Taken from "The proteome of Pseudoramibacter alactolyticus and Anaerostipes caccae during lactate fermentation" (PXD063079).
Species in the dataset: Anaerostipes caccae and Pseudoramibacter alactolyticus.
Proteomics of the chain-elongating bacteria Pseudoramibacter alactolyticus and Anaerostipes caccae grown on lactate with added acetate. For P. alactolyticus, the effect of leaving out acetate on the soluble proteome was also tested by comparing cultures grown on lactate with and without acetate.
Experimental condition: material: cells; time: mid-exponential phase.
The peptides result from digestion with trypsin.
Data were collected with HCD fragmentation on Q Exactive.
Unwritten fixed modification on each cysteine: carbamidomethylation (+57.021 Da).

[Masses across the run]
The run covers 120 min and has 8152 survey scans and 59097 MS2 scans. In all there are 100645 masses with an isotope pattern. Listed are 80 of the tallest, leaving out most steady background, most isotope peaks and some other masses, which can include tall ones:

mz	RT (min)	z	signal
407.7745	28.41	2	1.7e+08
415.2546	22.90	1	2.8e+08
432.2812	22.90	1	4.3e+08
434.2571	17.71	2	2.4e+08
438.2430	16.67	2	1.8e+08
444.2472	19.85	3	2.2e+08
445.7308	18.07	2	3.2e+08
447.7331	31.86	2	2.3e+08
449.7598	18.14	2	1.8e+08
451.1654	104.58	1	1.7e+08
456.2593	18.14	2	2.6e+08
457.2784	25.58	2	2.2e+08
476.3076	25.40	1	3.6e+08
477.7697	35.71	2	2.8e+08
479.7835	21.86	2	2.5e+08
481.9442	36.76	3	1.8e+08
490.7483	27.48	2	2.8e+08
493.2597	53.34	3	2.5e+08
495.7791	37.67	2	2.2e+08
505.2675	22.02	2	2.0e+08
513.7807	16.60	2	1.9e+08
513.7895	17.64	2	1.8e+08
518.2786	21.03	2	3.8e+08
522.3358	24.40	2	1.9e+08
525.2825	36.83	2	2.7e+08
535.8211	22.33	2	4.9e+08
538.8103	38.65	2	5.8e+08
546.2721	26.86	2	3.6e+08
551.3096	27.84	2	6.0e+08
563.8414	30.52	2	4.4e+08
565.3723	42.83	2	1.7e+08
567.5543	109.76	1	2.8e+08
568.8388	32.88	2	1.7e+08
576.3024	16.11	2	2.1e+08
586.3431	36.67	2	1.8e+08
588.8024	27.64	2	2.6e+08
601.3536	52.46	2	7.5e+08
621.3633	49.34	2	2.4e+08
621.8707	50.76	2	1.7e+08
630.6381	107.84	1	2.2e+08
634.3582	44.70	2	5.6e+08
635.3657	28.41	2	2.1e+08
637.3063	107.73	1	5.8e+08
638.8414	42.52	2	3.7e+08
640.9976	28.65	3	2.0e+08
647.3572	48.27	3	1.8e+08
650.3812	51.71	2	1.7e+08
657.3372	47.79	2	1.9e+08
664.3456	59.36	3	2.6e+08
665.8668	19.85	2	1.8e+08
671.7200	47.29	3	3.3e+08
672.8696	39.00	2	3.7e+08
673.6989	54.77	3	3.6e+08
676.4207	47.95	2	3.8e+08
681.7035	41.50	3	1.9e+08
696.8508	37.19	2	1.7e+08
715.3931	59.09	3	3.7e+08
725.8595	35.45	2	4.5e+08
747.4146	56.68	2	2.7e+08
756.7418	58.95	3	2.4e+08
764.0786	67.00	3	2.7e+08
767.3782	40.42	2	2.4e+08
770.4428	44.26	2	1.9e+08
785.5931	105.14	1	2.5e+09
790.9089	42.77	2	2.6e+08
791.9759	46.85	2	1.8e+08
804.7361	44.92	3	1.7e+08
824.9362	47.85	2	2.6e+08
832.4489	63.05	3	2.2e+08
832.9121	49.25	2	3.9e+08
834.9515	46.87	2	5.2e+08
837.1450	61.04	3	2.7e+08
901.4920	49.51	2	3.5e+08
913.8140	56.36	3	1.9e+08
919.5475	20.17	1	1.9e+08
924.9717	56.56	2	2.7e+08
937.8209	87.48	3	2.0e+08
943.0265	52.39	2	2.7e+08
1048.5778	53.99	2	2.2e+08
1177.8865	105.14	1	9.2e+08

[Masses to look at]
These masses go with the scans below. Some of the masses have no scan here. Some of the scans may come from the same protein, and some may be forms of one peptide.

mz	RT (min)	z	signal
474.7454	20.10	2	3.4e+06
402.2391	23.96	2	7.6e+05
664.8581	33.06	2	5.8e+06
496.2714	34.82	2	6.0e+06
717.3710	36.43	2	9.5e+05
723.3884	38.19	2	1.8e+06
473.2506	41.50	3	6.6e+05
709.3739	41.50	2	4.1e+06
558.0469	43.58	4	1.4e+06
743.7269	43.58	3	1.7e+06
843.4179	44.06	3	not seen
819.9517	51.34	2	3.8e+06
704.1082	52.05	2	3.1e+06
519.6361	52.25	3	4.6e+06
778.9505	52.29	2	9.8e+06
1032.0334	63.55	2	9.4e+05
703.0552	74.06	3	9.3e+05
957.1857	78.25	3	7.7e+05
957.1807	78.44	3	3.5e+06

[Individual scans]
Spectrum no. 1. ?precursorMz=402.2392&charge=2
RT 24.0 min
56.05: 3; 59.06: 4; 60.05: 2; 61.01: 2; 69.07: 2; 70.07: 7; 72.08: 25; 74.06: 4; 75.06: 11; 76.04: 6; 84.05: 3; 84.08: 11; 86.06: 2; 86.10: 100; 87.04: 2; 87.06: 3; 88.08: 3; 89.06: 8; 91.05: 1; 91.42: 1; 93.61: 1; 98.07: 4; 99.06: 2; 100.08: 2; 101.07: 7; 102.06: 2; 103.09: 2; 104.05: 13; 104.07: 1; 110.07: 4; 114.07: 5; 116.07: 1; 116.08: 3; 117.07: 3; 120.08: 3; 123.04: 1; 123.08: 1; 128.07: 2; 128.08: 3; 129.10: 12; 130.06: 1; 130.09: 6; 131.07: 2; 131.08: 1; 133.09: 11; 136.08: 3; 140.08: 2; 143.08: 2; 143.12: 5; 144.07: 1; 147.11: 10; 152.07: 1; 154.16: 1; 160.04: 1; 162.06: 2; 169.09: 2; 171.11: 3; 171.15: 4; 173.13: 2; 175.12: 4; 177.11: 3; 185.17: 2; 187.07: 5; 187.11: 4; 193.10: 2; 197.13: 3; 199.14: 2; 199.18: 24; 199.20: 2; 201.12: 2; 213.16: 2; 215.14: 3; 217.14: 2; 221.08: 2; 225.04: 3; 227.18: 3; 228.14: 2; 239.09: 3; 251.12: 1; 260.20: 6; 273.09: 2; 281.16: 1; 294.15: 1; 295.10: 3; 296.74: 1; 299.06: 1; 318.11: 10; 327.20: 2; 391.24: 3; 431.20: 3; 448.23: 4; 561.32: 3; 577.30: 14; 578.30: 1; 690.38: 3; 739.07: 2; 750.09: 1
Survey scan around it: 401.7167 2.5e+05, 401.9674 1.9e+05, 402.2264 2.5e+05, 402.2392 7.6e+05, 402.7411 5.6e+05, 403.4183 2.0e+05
Top hit: LIGEMIK (high)
Source protein: UPF0210 protein ANACAC_01812 (ANACAC_01812, B0ME19, Anaerostipes caccae)
Peak identities: 86.10 (immonium L/I), 199.18 (a2), 577.30 (y5), 104.05 (immonium M), 129.10 (y1-18), 84.08 (immonium K-17), 147.11 (y1), 318.11 (internal GEM), 260.20 (y2), 130.09 (y1-17), 227.18 (b2), 690.38 (y6), 84.05 (immonium E-18), 391.24 (y3), 431.20 (internal IGEM), 102.06 (immonium E)

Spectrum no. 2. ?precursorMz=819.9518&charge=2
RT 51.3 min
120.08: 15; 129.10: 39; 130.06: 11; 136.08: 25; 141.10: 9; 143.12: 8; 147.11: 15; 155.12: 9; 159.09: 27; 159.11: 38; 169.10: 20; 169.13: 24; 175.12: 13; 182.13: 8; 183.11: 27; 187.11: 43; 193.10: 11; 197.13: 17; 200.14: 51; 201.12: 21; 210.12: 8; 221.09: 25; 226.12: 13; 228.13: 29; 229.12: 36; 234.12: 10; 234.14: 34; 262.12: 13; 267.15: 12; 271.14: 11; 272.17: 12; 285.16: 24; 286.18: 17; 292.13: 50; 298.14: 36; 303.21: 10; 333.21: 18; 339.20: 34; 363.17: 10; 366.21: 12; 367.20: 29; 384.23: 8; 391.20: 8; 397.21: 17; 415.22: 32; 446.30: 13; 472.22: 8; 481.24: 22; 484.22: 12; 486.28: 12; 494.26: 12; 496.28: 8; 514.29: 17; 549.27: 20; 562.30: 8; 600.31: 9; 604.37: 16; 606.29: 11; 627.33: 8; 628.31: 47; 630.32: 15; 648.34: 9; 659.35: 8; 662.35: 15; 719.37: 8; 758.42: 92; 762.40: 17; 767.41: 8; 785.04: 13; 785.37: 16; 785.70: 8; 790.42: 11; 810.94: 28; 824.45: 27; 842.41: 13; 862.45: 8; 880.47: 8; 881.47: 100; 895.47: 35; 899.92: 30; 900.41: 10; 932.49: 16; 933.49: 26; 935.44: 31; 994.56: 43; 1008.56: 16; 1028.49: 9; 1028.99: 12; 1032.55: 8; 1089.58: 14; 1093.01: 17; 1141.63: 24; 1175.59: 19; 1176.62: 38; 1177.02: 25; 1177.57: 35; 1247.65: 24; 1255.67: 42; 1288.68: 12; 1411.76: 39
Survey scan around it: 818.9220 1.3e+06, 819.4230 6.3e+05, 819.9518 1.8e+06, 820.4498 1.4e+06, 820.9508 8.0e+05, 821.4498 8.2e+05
Top hit: QVGVNFLGGYSALVSK (very high)
Source protein: UPF0210 protein ANACAC_01812 (ANACAC_01812, B0ME19, Anaerostipes caccae)
Peak identities: 881.47 (y9), 758.42 (b7), 200.14 (a2), 628.31 (b6-17), 994.56 (y10), 1255.67 (y12), 129.10 (y1-18), 1411.76 (y14), 234.14 (y2), 367.20 (b4-17), 228.13 (b2), 810.94 (parent-18^2), 824.45 (y8), 136.08 (immonium Y), 285.16 (b3), 1141.63 (y11), 481.24 (b5-17), 1175.59 (b12-18), 333.21 (y3), 604.37 (y6), 147.11 (y1), 120.08 (immonium F), 446.30 (y4), 267.15 (b3-18), 366.21 (b4-18), 271.14 (internal GVN), 627.33 (b6-18), 384.23 (b4), 210.12 (b2-18)
Probably co-isolated: GYAVASGVAAAIEACVK [z=2] - 221.09 (b2), 292.13 (b3), 391.20 (b4), 549.27 (b6), 606.29 (b7), 719.37 (y6), 790.42 (y7), 932.49 (y9)

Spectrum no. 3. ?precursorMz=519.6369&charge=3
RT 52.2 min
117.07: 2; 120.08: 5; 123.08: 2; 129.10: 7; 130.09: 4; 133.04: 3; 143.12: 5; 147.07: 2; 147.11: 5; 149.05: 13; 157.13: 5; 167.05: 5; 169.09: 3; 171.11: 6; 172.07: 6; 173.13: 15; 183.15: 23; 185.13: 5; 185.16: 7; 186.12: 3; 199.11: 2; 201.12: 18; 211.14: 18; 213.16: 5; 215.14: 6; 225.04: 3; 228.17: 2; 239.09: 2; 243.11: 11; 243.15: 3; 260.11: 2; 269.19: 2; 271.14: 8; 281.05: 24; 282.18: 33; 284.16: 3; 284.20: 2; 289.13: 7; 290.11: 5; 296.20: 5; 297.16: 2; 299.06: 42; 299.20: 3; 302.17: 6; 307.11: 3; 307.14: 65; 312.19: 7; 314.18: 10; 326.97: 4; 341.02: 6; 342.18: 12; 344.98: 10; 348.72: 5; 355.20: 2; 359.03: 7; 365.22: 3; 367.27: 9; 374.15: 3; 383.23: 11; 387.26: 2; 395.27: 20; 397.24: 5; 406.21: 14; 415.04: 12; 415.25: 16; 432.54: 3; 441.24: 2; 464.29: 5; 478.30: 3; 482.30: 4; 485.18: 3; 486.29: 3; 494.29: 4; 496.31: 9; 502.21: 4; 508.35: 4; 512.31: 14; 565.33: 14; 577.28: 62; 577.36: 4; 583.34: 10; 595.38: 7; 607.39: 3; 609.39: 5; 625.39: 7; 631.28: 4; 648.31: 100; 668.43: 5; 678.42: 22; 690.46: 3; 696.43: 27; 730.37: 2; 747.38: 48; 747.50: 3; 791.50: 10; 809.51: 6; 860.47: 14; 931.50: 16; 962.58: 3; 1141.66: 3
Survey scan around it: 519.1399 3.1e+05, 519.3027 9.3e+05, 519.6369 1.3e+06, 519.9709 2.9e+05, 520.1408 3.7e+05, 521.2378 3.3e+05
Top hit: ISITPIALVAGNVCK picked at isotope +1 (very high)
Source protein: UPF0210 protein ANACAC_01812 (ANACAC_01812, B0ME19, Anaerostipes caccae)
Peak identities: 648.31 (y6), 307.14 (y2), 577.28 (y5), 747.38 (y7), 282.18 (internal PIA), 696.43 (b7), 183.15 (internal PI-28), 678.42 (b7-18), 395.27 (internal PIAL), 211.14 (internal PI), 201.12 (b2), 931.50 (y9), 415.25 (b4), 173.13 (a2), 406.21 (y3), 512.31 (b5), 860.47 (y8), 342.18 (internal VAGN), 243.11 (internal AGN), 383.23 (internal TPIA), 791.50 (b8-18), 271.14 (internal GNV), 129.10 (y1-18), 625.39 (b6), 289.13 (y2-18), 185.16 (internal LV-28), 312.19 (internal ITP), 809.51 (b8), 171.11 (internal VA), 215.14 (internal IT), 302.17 (internal SIT), 172.07 (internal GN), 147.11 (y1), 143.12 (internal VA-28), 290.11 (y2-17), 668.43 (a7), 296.20 (b3-18), 157.13 (internal IA-28), 213.16 (internal LV), 185.13 (internal IA), 397.24 (b4-18), 631.28 (y6-17), 494.29 (b5-18), 130.09 (y1-17), 133.04 (immonium C(cam)), 374.15 (internal NVC), 284.16 (internal SIT-18), 260.11 (internal VC), 284.20 (internal ALV), 199.11 (internal TP), 387.26 (a4)

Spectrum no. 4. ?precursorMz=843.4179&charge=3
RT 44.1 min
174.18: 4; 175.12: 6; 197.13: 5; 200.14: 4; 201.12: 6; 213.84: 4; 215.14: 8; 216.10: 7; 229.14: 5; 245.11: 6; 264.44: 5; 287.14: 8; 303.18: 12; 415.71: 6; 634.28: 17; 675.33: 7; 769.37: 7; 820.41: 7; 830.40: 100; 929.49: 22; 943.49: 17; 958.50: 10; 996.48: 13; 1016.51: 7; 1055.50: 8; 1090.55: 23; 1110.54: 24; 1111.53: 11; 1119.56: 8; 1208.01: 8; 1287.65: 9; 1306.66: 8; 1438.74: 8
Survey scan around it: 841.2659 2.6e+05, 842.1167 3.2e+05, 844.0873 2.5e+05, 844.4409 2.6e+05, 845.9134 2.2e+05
Top hit: KGGVM(+15.99)ASSYVGGLSGAFIPVSEDQR (high)
Source protein: UPF0210 protein ANACAC_01812 (ANACAC_01812, B0ME19, Anaerostipes caccae)
Peak identities: 830.40 (y7), 1110.54 (b12), 1090.55 (y9), 634.28 (y5), 943.49 (y8), 996.48 (b10), 303.18 (y2), 1287.65 (y12-18), 675.33 (b15-18^2), 216.10 (internal SGA), 415.71 (y7^2), 201.12 (internal LS), 175.12 (y1), 197.13 (internal PV)

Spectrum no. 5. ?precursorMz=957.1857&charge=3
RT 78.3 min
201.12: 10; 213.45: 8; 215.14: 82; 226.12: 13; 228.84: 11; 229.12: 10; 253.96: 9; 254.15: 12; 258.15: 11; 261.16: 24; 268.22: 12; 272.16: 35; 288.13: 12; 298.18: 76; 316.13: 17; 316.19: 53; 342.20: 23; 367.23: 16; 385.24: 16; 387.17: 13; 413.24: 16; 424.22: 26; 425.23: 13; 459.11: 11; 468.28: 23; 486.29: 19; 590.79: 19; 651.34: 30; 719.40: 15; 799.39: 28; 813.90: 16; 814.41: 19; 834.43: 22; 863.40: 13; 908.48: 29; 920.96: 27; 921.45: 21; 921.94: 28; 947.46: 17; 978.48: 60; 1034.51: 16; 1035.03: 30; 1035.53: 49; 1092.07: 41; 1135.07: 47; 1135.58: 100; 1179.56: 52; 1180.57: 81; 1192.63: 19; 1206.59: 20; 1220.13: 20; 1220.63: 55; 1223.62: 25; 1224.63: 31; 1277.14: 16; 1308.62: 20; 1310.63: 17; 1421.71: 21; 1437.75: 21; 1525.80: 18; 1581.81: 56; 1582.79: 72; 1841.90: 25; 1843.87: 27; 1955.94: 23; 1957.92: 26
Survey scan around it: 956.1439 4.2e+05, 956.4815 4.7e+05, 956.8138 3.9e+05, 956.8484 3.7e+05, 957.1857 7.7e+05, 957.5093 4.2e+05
Top hit: TITIGISLLDCVGSTLSEVKENIYNK picked at isotope +2 (high)
Source protein: UPF0210 protein ANACAC_01812 (ANACAC_01812, B0ME19, Anaerostipes caccae)
Peak identities: 1135.58 (y20^2 13C), 215.14 (b2), 298.18 (b3-18), 978.48 (y17^2), 1581.81 (y14), 1220.63 (y22^2 13C), 316.19 (b3), 1035.53 (y18^2 13C), 1135.07 (y20^2), 272.16 (internal TIG), 1224.63 (y10 13C), 1035.03 (y18^2), 651.34 (y5), 908.48 (y7), 920.96 (y16^2), 424.22 (y3), 1223.62 (y10), 261.16 (y2), 342.20 (internal LLD), 1955.94 (y17), 468.28 (b5-18), 1437.75 (y12), 1220.13 (y22^2), 1206.59 (y10-17), 486.29 (b5), 385.24 (internal ITIG), 254.15 (internal TIG-18), 258.15 (internal GIS)

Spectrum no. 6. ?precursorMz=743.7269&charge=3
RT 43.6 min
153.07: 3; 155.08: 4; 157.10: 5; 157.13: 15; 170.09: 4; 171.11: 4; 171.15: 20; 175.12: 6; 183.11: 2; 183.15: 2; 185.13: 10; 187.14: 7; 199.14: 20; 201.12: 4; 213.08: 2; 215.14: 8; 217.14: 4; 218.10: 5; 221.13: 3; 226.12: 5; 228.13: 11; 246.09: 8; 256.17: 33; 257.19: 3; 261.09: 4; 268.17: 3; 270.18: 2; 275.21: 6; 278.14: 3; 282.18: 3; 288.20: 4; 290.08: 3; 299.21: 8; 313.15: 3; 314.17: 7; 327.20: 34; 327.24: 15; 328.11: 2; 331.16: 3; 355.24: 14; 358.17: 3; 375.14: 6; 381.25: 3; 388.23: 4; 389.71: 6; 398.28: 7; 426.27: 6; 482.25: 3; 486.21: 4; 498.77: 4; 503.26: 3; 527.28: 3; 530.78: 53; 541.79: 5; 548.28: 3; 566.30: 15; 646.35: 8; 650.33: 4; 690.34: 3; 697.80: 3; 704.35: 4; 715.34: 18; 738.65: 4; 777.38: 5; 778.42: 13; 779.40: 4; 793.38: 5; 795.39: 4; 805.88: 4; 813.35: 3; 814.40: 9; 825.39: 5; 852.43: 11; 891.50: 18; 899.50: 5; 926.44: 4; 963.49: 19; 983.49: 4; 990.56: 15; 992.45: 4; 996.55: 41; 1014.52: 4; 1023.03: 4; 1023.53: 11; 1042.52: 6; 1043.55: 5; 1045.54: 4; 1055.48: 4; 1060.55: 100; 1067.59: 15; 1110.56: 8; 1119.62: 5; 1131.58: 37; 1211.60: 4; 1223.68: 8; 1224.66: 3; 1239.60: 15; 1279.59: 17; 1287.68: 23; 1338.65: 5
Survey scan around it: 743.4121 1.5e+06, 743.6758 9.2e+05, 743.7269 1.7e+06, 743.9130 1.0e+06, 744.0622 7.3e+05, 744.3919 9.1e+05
Top hit: AIELVHGENFEVLCETIKK (very high)
Source protein: UPF0210 protein ANACAC_01812 (ANACAC_01812, B0ME19, Anaerostipes caccae)
Peak identities: 963.49 (b9), 891.50 (y7), 990.56 (y8), 157.13 (a2), 1239.60 (b11), 778.42 (y6), 852.43 (y14^2), 185.13 (b2), 1110.56 (b10), 314.17 (b3), 275.21 (y2), 389.71 (y6^2), 1119.62 (y9), 1014.52 (y17-17^2), 1211.60 (a11), 1023.03 (y17^2), 482.25 (b9^2)
Probably co-isolated: VVGVAPGIM(+15.99)EATGLR [z=2] - 175.12 (y1), 199.14 (b2), 256.17 (b3), 288.20 (y2), 355.24 (b4), 426.27 (b5), 646.35 (y6), 793.38 (y7), 1060.55 (y10), 1131.58 (y11), 1287.68 (y13)

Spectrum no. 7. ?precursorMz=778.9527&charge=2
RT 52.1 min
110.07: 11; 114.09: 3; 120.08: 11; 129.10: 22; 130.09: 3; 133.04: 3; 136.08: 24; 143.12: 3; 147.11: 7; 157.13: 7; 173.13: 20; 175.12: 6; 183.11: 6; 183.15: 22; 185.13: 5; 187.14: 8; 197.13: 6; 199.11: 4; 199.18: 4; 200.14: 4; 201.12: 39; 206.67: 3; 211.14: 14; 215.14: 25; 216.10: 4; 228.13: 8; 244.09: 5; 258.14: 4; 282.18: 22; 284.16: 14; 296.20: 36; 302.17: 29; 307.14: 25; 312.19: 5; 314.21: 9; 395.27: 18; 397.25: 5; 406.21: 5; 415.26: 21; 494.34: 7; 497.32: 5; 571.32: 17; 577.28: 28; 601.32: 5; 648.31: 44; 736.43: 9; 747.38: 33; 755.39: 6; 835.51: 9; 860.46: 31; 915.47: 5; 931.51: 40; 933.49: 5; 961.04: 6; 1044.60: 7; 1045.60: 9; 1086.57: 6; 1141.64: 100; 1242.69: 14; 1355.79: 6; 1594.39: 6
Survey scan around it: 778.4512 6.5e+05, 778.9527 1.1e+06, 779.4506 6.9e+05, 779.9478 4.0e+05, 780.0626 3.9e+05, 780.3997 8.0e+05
Top hit: ISITPIALVAGNVCK picked at isotope +1 (very high)
Source protein: UPF0210 protein ANACAC_01812 (ANACAC_01812, B0ME19, Anaerostipes caccae)
Peak identities: 1141.64 (y11), 648.31 (y6), 931.51 (y9), 201.12 (b2), 296.20 (b3-18), 747.38 (y7), 860.46 (y8), 302.17 (internal SIT), 577.28 (y5), 307.14 (y2), 215.14 (internal IT), 282.18 (internal PIA), 183.15 (internal PI-28), 129.10 (y1-18), 415.26 (b4), 173.13 (a2), 395.27 (internal PIAL), 571.32 (y11^2), 284.16 (internal SIT-18), 1242.69 (y12), 211.14 (internal PI), 314.21 (b3), 1045.60 (y10 13C), 228.13 (internal VAG), 187.14 (internal IT-28), 147.11 (y1), 1044.60 (y10), 157.13 (internal IA-28), 197.13 (internal IT-18), 183.11 (b2-18), 312.19 (internal ITP), 185.13 (internal IA), 397.25 (b4-18), 406.21 (y3), 199.11 (internal TP), 130.09 (y1-17), 133.04 (immonium C(cam))

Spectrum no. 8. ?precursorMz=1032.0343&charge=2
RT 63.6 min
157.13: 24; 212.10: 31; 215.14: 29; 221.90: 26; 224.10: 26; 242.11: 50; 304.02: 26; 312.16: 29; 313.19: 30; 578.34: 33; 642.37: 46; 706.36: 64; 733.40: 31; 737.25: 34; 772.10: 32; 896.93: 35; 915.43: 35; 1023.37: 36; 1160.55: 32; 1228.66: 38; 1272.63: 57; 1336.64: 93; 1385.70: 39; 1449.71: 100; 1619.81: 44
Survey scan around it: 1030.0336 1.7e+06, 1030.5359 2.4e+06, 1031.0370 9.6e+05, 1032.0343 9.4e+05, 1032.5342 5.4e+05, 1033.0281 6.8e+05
Top hit: ASTIAGLIADEMALGM(+15.99)INQK (low)
Source protein: UPF0210 protein ANACAC_01812 (ANACAC_01812, B0ME19, Anaerostipes caccae), if the peptide is right
Peak identities: 1449.71 (y13), 1336.64 (y12), 706.36 (y6), 242.11 (b3-18), 1619.81 (y15)

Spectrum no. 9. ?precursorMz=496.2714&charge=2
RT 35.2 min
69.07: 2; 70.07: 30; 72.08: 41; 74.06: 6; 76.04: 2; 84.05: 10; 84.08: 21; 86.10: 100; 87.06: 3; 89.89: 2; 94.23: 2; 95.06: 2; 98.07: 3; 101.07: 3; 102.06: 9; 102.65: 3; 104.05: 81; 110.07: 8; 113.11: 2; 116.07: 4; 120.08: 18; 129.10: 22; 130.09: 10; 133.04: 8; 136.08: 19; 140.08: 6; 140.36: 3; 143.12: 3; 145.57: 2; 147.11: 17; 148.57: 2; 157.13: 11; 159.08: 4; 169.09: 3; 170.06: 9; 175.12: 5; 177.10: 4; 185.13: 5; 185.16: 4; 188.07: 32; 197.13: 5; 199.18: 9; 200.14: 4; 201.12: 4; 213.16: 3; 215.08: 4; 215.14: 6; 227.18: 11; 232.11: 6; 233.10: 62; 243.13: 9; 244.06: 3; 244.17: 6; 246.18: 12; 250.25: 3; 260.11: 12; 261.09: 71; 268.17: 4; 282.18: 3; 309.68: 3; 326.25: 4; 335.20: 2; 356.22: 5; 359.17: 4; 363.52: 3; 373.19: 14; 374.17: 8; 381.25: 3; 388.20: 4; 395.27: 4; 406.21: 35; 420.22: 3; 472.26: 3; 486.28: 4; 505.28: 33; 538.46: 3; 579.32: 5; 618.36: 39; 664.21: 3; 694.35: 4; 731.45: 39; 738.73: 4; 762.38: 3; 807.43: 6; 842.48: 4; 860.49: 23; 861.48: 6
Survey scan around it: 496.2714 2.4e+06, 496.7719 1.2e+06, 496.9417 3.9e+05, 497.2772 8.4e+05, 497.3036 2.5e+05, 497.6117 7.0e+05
Top hit: MEILVCVK (very high)
Source protein: Electron transfer flavoprotein small subunit (etfB, B0MCQ5, Anaerostipes caccae)
Peak identities: 86.10 (immonium L/I), 104.05 (immonium M), 261.09 (b2), 233.10 (a2), 72.08 (immonium V), 731.45 (y6), 618.36 (y5), 406.21 (y3), 505.28 (y4), 860.49 (y7), 129.10 (y1-18), 84.08 (immonium K-17), 147.11 (y1), 373.19 (internal LVC), 246.18 (y2), 260.11 (internal VC), 227.18 (internal IL), 130.09 (y1-17), 84.05 (immonium E-18), 102.06 (immonium E), 243.13 (internal EI), 199.18 (internal IL-28), 133.04 (immonium C(cam)), 374.17 (b3), 215.14 (internal EI-28), 232.11 (internal VC-28), 356.22 (internal EIL), 842.48 (y7-18), 185.16 (internal LV-28), 326.25 (internal ILV), 388.20 (y3-18), 472.26 (internal LVCV), 213.16 (internal LV), 309.68 (y5^2)

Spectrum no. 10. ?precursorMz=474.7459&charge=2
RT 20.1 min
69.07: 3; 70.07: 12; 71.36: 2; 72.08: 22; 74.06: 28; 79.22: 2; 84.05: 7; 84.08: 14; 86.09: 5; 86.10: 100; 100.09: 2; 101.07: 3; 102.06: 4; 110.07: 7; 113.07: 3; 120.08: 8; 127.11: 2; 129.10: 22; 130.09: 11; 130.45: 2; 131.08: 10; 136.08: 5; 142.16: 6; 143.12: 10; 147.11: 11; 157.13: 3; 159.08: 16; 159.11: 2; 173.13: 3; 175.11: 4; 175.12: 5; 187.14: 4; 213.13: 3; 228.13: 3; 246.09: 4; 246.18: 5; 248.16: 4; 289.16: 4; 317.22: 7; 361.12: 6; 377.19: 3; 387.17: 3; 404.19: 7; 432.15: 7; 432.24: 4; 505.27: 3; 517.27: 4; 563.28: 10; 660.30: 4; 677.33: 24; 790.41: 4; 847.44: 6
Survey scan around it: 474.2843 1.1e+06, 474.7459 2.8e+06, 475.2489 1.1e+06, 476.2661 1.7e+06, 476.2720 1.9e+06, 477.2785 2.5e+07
Top hit: TGINMDAVK (very high)
Source protein: UPF0210 protein ANACAC_01812 (ANACAC_01812, B0ME19, Anaerostipes caccae)
Peak identities: 86.10 (immonium L/I), 74.06 (a1), 677.33 (y6), 72.08 (immonium V), 129.10 (y1-18), 159.08 (b2), 84.08 (immonium K-17), 147.11 (y1), 130.09 (y1-17), 131.08 (a2), 563.28 (y5), 432.15 (internal NMDA), 317.22 (y3), 847.44 (y8), 361.12 (internal NMD), 246.18 (y2), 660.30 (y6-17), 432.24 (y4), 790.41 (y7), 246.09 (internal NM), 228.13 (internal IN)

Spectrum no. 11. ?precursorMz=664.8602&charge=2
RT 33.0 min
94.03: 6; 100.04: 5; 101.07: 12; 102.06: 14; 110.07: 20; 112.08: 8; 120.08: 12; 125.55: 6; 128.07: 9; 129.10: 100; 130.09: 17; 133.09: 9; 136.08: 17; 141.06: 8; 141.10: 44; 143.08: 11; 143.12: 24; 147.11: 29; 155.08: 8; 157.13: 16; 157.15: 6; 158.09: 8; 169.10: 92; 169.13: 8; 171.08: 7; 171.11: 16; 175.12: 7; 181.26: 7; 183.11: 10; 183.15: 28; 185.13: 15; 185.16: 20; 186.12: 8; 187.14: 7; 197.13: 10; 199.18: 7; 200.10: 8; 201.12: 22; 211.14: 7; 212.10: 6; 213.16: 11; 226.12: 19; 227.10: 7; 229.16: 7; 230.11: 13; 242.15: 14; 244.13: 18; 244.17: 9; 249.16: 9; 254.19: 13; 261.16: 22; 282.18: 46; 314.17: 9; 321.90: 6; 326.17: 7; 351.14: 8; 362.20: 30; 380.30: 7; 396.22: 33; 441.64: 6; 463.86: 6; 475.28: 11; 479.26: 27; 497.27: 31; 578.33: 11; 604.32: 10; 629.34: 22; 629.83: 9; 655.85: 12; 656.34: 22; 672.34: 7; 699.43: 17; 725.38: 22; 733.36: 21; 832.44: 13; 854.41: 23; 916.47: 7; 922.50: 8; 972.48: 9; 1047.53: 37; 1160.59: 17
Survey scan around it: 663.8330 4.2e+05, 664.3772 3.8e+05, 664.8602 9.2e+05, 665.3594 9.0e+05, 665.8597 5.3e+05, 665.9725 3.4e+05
Top hit: (+42.01)-ININEVIETNK (very high)
Source protein: UPF0210 protein ANACAC_01812 (ANACAC_01812, B0ME19, Anaerostipes caccae)
Peak identities: 129.10 (y1-18), 497.27 (b4), 362.20 (y3), 147.11 (y1), 479.26 (b4-18), 725.38 (b6), 261.16 (y2), 656.34 (parent-17^2), 244.13 (y2-17), 130.09 (y1-17), 102.06 (immonium E), 242.15 (a2), 832.44 (y7), 655.85 (parent-18^2), 604.32 (y5)

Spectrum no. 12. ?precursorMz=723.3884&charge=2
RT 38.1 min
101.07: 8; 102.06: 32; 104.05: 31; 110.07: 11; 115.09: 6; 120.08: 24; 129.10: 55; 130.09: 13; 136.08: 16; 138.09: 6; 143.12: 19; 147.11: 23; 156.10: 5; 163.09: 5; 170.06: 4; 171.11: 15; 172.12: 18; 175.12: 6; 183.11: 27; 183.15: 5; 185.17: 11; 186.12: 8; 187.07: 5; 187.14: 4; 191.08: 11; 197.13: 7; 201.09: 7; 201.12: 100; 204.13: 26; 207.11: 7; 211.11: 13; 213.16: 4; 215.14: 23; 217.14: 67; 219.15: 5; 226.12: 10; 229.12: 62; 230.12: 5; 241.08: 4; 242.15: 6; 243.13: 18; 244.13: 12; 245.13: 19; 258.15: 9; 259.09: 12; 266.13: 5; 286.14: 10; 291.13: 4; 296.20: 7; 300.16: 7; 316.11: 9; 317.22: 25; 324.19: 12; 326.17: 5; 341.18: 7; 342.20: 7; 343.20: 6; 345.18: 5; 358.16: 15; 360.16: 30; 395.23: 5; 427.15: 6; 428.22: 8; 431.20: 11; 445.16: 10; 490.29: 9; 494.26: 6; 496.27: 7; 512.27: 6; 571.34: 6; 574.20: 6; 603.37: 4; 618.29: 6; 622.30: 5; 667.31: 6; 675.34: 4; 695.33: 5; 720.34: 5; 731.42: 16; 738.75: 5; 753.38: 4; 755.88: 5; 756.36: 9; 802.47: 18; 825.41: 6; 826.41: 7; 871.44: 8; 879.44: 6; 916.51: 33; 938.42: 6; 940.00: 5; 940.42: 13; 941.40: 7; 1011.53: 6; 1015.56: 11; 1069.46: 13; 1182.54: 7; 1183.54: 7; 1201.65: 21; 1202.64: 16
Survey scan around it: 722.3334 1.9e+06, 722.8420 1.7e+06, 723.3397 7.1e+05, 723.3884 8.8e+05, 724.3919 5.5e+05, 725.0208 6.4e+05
Top hit: MIDAVNAGALTLEK (very high)
Source protein: UPF0210 protein ANACAC_01812 (ANACAC_01812, B0ME19, Anaerostipes caccae)
Peak identities: 217.14 (a2), 129.10 (y1-18), 916.51 (y9), 102.06 (immonium E), 104.05 (immonium M), 360.16 (b3), 147.11 (y1), 1201.65 (y12), 245.13 (b2), 802.47 (y8), 731.42 (y7), 130.09 (y1-17), 1015.56 (y10), 431.20 (b4), 286.14 (internal DAV), 258.15 (y2-18), 490.29 (y4), 300.16 (internal IDA), 242.15 (internal GAL), 825.41 (b9-18), 343.20 (internal GALT), 603.37 (y5)

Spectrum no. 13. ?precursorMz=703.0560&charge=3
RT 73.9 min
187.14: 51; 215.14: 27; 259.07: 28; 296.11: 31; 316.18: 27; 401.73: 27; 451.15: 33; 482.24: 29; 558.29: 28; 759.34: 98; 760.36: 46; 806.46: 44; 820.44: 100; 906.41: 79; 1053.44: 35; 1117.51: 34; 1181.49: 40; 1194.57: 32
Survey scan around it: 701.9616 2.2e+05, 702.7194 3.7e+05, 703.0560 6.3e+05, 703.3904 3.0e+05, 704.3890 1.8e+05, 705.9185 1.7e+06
Top hit: TITIGISLLDCVGSTLSEVK picked at isotope +1 (low)
Source protein: UPF0210 protein ANACAC_01812 (ANACAC_01812, B0ME19, Anaerostipes caccae), if the peptide is right
Peak identities: 820.44 (y8), 187.14 (a2), 1194.57 (y11), 215.14 (b2), 316.18 (b3)

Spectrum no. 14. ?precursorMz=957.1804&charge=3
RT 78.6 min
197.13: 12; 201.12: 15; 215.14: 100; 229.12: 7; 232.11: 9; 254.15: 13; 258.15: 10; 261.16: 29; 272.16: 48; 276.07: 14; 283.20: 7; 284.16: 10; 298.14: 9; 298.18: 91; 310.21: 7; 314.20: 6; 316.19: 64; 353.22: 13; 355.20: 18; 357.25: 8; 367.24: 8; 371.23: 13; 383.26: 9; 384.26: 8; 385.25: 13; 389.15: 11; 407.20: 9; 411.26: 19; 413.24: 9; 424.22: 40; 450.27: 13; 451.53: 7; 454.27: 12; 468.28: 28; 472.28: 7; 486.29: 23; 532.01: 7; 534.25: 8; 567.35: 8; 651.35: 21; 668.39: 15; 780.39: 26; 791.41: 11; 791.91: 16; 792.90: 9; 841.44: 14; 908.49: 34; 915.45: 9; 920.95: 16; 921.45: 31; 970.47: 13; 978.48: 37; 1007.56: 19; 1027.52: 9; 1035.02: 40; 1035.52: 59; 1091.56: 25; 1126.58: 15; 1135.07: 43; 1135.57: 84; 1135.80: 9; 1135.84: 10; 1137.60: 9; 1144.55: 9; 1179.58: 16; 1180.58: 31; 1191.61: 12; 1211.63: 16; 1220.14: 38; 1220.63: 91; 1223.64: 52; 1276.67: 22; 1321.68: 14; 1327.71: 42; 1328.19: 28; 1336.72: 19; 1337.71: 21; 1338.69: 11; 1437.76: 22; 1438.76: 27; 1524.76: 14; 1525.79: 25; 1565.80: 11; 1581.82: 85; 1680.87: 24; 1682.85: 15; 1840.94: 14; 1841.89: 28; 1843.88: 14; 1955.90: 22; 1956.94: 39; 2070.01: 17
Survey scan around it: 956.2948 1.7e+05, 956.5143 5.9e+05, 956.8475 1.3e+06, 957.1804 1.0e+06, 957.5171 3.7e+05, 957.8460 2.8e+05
Top hit: TITIGISLLDCVGSTLSEVKENIYNK picked at isotope +2 (very high)
Source protein: UPF0210 protein ANACAC_01812 (ANACAC_01812, B0ME19, Anaerostipes caccae)
Peak identities: 215.14 (b2), 1220.63 (y22^2 13C), 298.18 (b3-18), 1581.82 (y14), 1135.57 (y20^2 13C), 316.19 (b3), 1035.52 (y18^2 13C), 1223.64 (y10), 272.16 (internal TIG), 1135.07 (y20^2), 1035.02 (y18^2), 424.22 (y3), 1220.14 (y22^2), 978.48 (y17^2), 908.49 (y7), 921.45 (y16^2 13C), 261.16 (y2), 468.28 (b5-18), 1438.76 (y12 13C), 780.39 (y6), 1091.56 (y19^2), 1680.87 (y15), 486.29 (b5), 1955.90 (y17), 1276.67 (y23^2), 1437.76 (y12), 651.35 (y5), 1336.72 (y11), 411.26 (b4-18), 1007.56 (y8), 791.91 (y14^2 13C), 1211.63 (y22-17^2), 920.95 (y16^2), 201.12 (internal IS), 668.39 (b7-18), 276.07 (internal DC), 1524.76 (y13), 1840.94 (y16), 385.25 (internal ITIG), 254.15 (internal TIG-18), 371.23 (internal IGIS), 1191.61 (y21^2), 197.13 (b2-18), 389.15 (internal LDC), 791.41 (y14^2), 258.15 (internal KE), 407.20 (y3-17), 229.12 (internal LD)

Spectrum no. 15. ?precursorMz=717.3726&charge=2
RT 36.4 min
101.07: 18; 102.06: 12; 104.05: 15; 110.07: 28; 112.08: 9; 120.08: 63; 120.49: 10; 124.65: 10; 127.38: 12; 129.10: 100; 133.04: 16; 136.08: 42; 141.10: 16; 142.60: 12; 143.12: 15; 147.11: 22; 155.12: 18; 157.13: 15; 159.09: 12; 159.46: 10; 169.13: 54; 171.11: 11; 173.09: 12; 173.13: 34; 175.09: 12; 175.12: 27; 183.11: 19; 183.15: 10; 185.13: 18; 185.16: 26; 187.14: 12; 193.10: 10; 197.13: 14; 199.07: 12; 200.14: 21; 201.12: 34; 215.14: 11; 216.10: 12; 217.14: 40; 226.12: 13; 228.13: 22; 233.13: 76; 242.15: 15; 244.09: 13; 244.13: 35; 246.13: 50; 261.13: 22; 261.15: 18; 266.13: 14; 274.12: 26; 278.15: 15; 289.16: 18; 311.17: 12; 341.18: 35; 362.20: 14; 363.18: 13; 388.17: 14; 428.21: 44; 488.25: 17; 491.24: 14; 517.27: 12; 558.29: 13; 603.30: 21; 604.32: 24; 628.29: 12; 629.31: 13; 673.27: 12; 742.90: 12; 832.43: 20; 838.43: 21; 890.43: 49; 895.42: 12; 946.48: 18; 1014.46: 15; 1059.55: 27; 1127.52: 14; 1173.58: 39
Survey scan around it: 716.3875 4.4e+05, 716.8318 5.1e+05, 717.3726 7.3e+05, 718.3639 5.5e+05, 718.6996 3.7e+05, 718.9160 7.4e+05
Compared with scan 11, this peptide measures about 105.02 Da heavier. Recurring here: scan 11's y1, y2, y3, y5 and y7.
Top hit: M(+15.99)ININEVIETNK (very high)
Source protein: UPF0210 protein ANACAC_01812 (ANACAC_01812, B0ME19, Anaerostipes caccae)
Peak identities: 129.10 (y1-18), 233.13 (a2), 1173.58 (b10), 244.13 (y2-17), 1059.55 (y9), 604.32 (y5), 147.11 (y1), 261.13 (b2), 832.43 (y7), 946.48 (y8), 261.15 (y2), 488.25 (b4), 104.05 (immonium M), 362.20 (y3), 491.24 (y4), 197.13 (b2-64), 102.06 (immonium E)

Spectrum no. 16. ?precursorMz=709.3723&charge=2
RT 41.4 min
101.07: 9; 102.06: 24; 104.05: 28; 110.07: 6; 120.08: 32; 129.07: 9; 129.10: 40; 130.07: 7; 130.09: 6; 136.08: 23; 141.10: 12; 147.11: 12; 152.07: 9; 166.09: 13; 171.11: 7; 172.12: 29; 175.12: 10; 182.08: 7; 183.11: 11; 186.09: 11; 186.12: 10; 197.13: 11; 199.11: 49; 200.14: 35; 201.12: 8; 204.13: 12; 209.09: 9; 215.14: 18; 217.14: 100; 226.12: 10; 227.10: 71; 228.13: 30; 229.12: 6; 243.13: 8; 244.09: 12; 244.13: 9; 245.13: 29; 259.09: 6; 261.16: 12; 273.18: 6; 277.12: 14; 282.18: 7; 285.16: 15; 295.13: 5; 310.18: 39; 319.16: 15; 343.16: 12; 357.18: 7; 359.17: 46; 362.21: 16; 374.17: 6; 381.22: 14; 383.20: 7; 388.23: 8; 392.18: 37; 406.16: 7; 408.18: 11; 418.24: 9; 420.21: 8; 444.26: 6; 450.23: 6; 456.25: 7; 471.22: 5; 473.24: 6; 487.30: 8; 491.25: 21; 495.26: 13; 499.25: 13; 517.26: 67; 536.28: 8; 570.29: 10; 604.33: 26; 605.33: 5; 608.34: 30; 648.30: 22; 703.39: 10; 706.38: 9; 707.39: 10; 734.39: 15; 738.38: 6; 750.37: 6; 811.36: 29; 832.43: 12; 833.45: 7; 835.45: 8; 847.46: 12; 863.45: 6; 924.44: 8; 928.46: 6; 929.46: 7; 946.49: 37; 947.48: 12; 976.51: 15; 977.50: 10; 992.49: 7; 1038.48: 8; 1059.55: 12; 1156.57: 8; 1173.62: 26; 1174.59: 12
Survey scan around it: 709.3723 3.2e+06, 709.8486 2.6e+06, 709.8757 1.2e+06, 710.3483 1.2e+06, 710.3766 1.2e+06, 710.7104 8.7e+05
Compared with scan 15, this peptide measures about 16.00 Da lighter. The peaks in common include that scan's y1, y2, y3, y4, y5, y7, y8 and y9. Moved by the same mass: that scan's b2 to 245.13.
Top hit: MININEVIETNK (very high)
Source protein: UPF0210 protein ANACAC_01812 (ANACAC_01812, B0ME19, Anaerostipes caccae)
Peak identities: 217.14 (a2), 359.17 (b3), 129.10 (y1-18), 946.49 (y8), 245.13 (b2), 104.05 (immonium M), 604.33 (y5), 1173.62 (y10), 102.06 (immonium E), 491.25 (y4), 362.21 (y3), 1059.55 (y9), 261.16 (y2), 343.16 (internal NEV), 832.43 (y7), 147.11 (y1), 703.39 (y6), 244.13 (y2-17), 1156.57 (y10-17), 929.46 (y8-17), 456.25 (internal INEV), 130.09 (y1-17), 473.24 (y4-18), 928.46 (y8-18), 471.22 (internal NINE)

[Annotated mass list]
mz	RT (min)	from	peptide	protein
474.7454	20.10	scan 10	TGINMDAVK	UPF0210 protein ANACAC_01812 (B0ME19)
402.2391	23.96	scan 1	LIGEMIK	UPF0210 protein ANACAC_01812 (B0ME19)
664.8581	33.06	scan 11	(+42.01)-ININEVIETNK	UPF0210 protein ANACAC_01812 (B0ME19)
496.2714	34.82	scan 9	MEILVCVK	etfB
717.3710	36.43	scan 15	M(+15.99)ININEVIETNK	UPF0210 protein ANACAC_01812 (B0ME19)
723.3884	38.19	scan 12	MIDAVNAGALTLEK	UPF0210 protein ANACAC_01812 (B0ME19)
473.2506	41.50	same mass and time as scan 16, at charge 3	MININEVIETNK	UPF0210 protein ANACAC_01812 (B0ME19)
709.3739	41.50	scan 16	MININEVIETNK	UPF0210 protein ANACAC_01812 (B0ME19)
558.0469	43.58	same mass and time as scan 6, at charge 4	AIELVHGENFEVLCETIKK	UPF0210 protein ANACAC_01812 (B0ME19)
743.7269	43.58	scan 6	AIELVHGENFEVLCETIKK	UPF0210 protein ANACAC_01812 (B0ME19)
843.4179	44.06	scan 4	KGGVM(+15.99)ASSYVGGLSGAFIPVSEDQR	UPF0210 protein ANACAC_01812 (B0ME19)
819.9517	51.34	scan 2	QVGVNFLGGYSALVSK	UPF0210 protein ANACAC_01812 (B0ME19)
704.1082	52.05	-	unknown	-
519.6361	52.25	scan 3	ISITPIALVAGNVCK picked at isotope +1	UPF0210 protein ANACAC_01812 (B0ME19)
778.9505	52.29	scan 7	ISITPIALVAGNVCK picked at isotope +1	UPF0210 protein ANACAC_01812 (B0ME19)
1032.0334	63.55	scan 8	ASTIAGLIADEMALGM(+15.99)INQK (uncertain)	UPF0210 protein ANACAC_01812 (B0ME19), if the peptide is right
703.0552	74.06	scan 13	TITIGISLLDCVGSTLSEVK picked at isotope +1 (uncertain)	UPF0210 protein ANACAC_01812 (B0ME19), if the peptide is right
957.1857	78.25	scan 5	TITIGISLLDCVGSTLSEVKENIYNK picked at isotope +2	UPF0210 protein ANACAC_01812 (B0ME19)
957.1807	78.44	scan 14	TITIGISLLDCVGSTLSEVKENIYNK picked at isotope +2	UPF0210 protein ANACAC_01812 (B0ME19)

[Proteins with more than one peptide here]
- Scans 1, 2, 3, 4, 5, 6, 7, 10, 11, 12, 14, 15 and 16: 10 peptides of UPF0210 protein ANACAC_01812 (ANACAC_01812, B0ME19, Anaerostipes caccae). These scans cover residues 1-12, 23-48, 76-90, 108-123, 157-172, 229-247 and 318-356 of its 454 residues. Scans 8 and 13 may belong here too.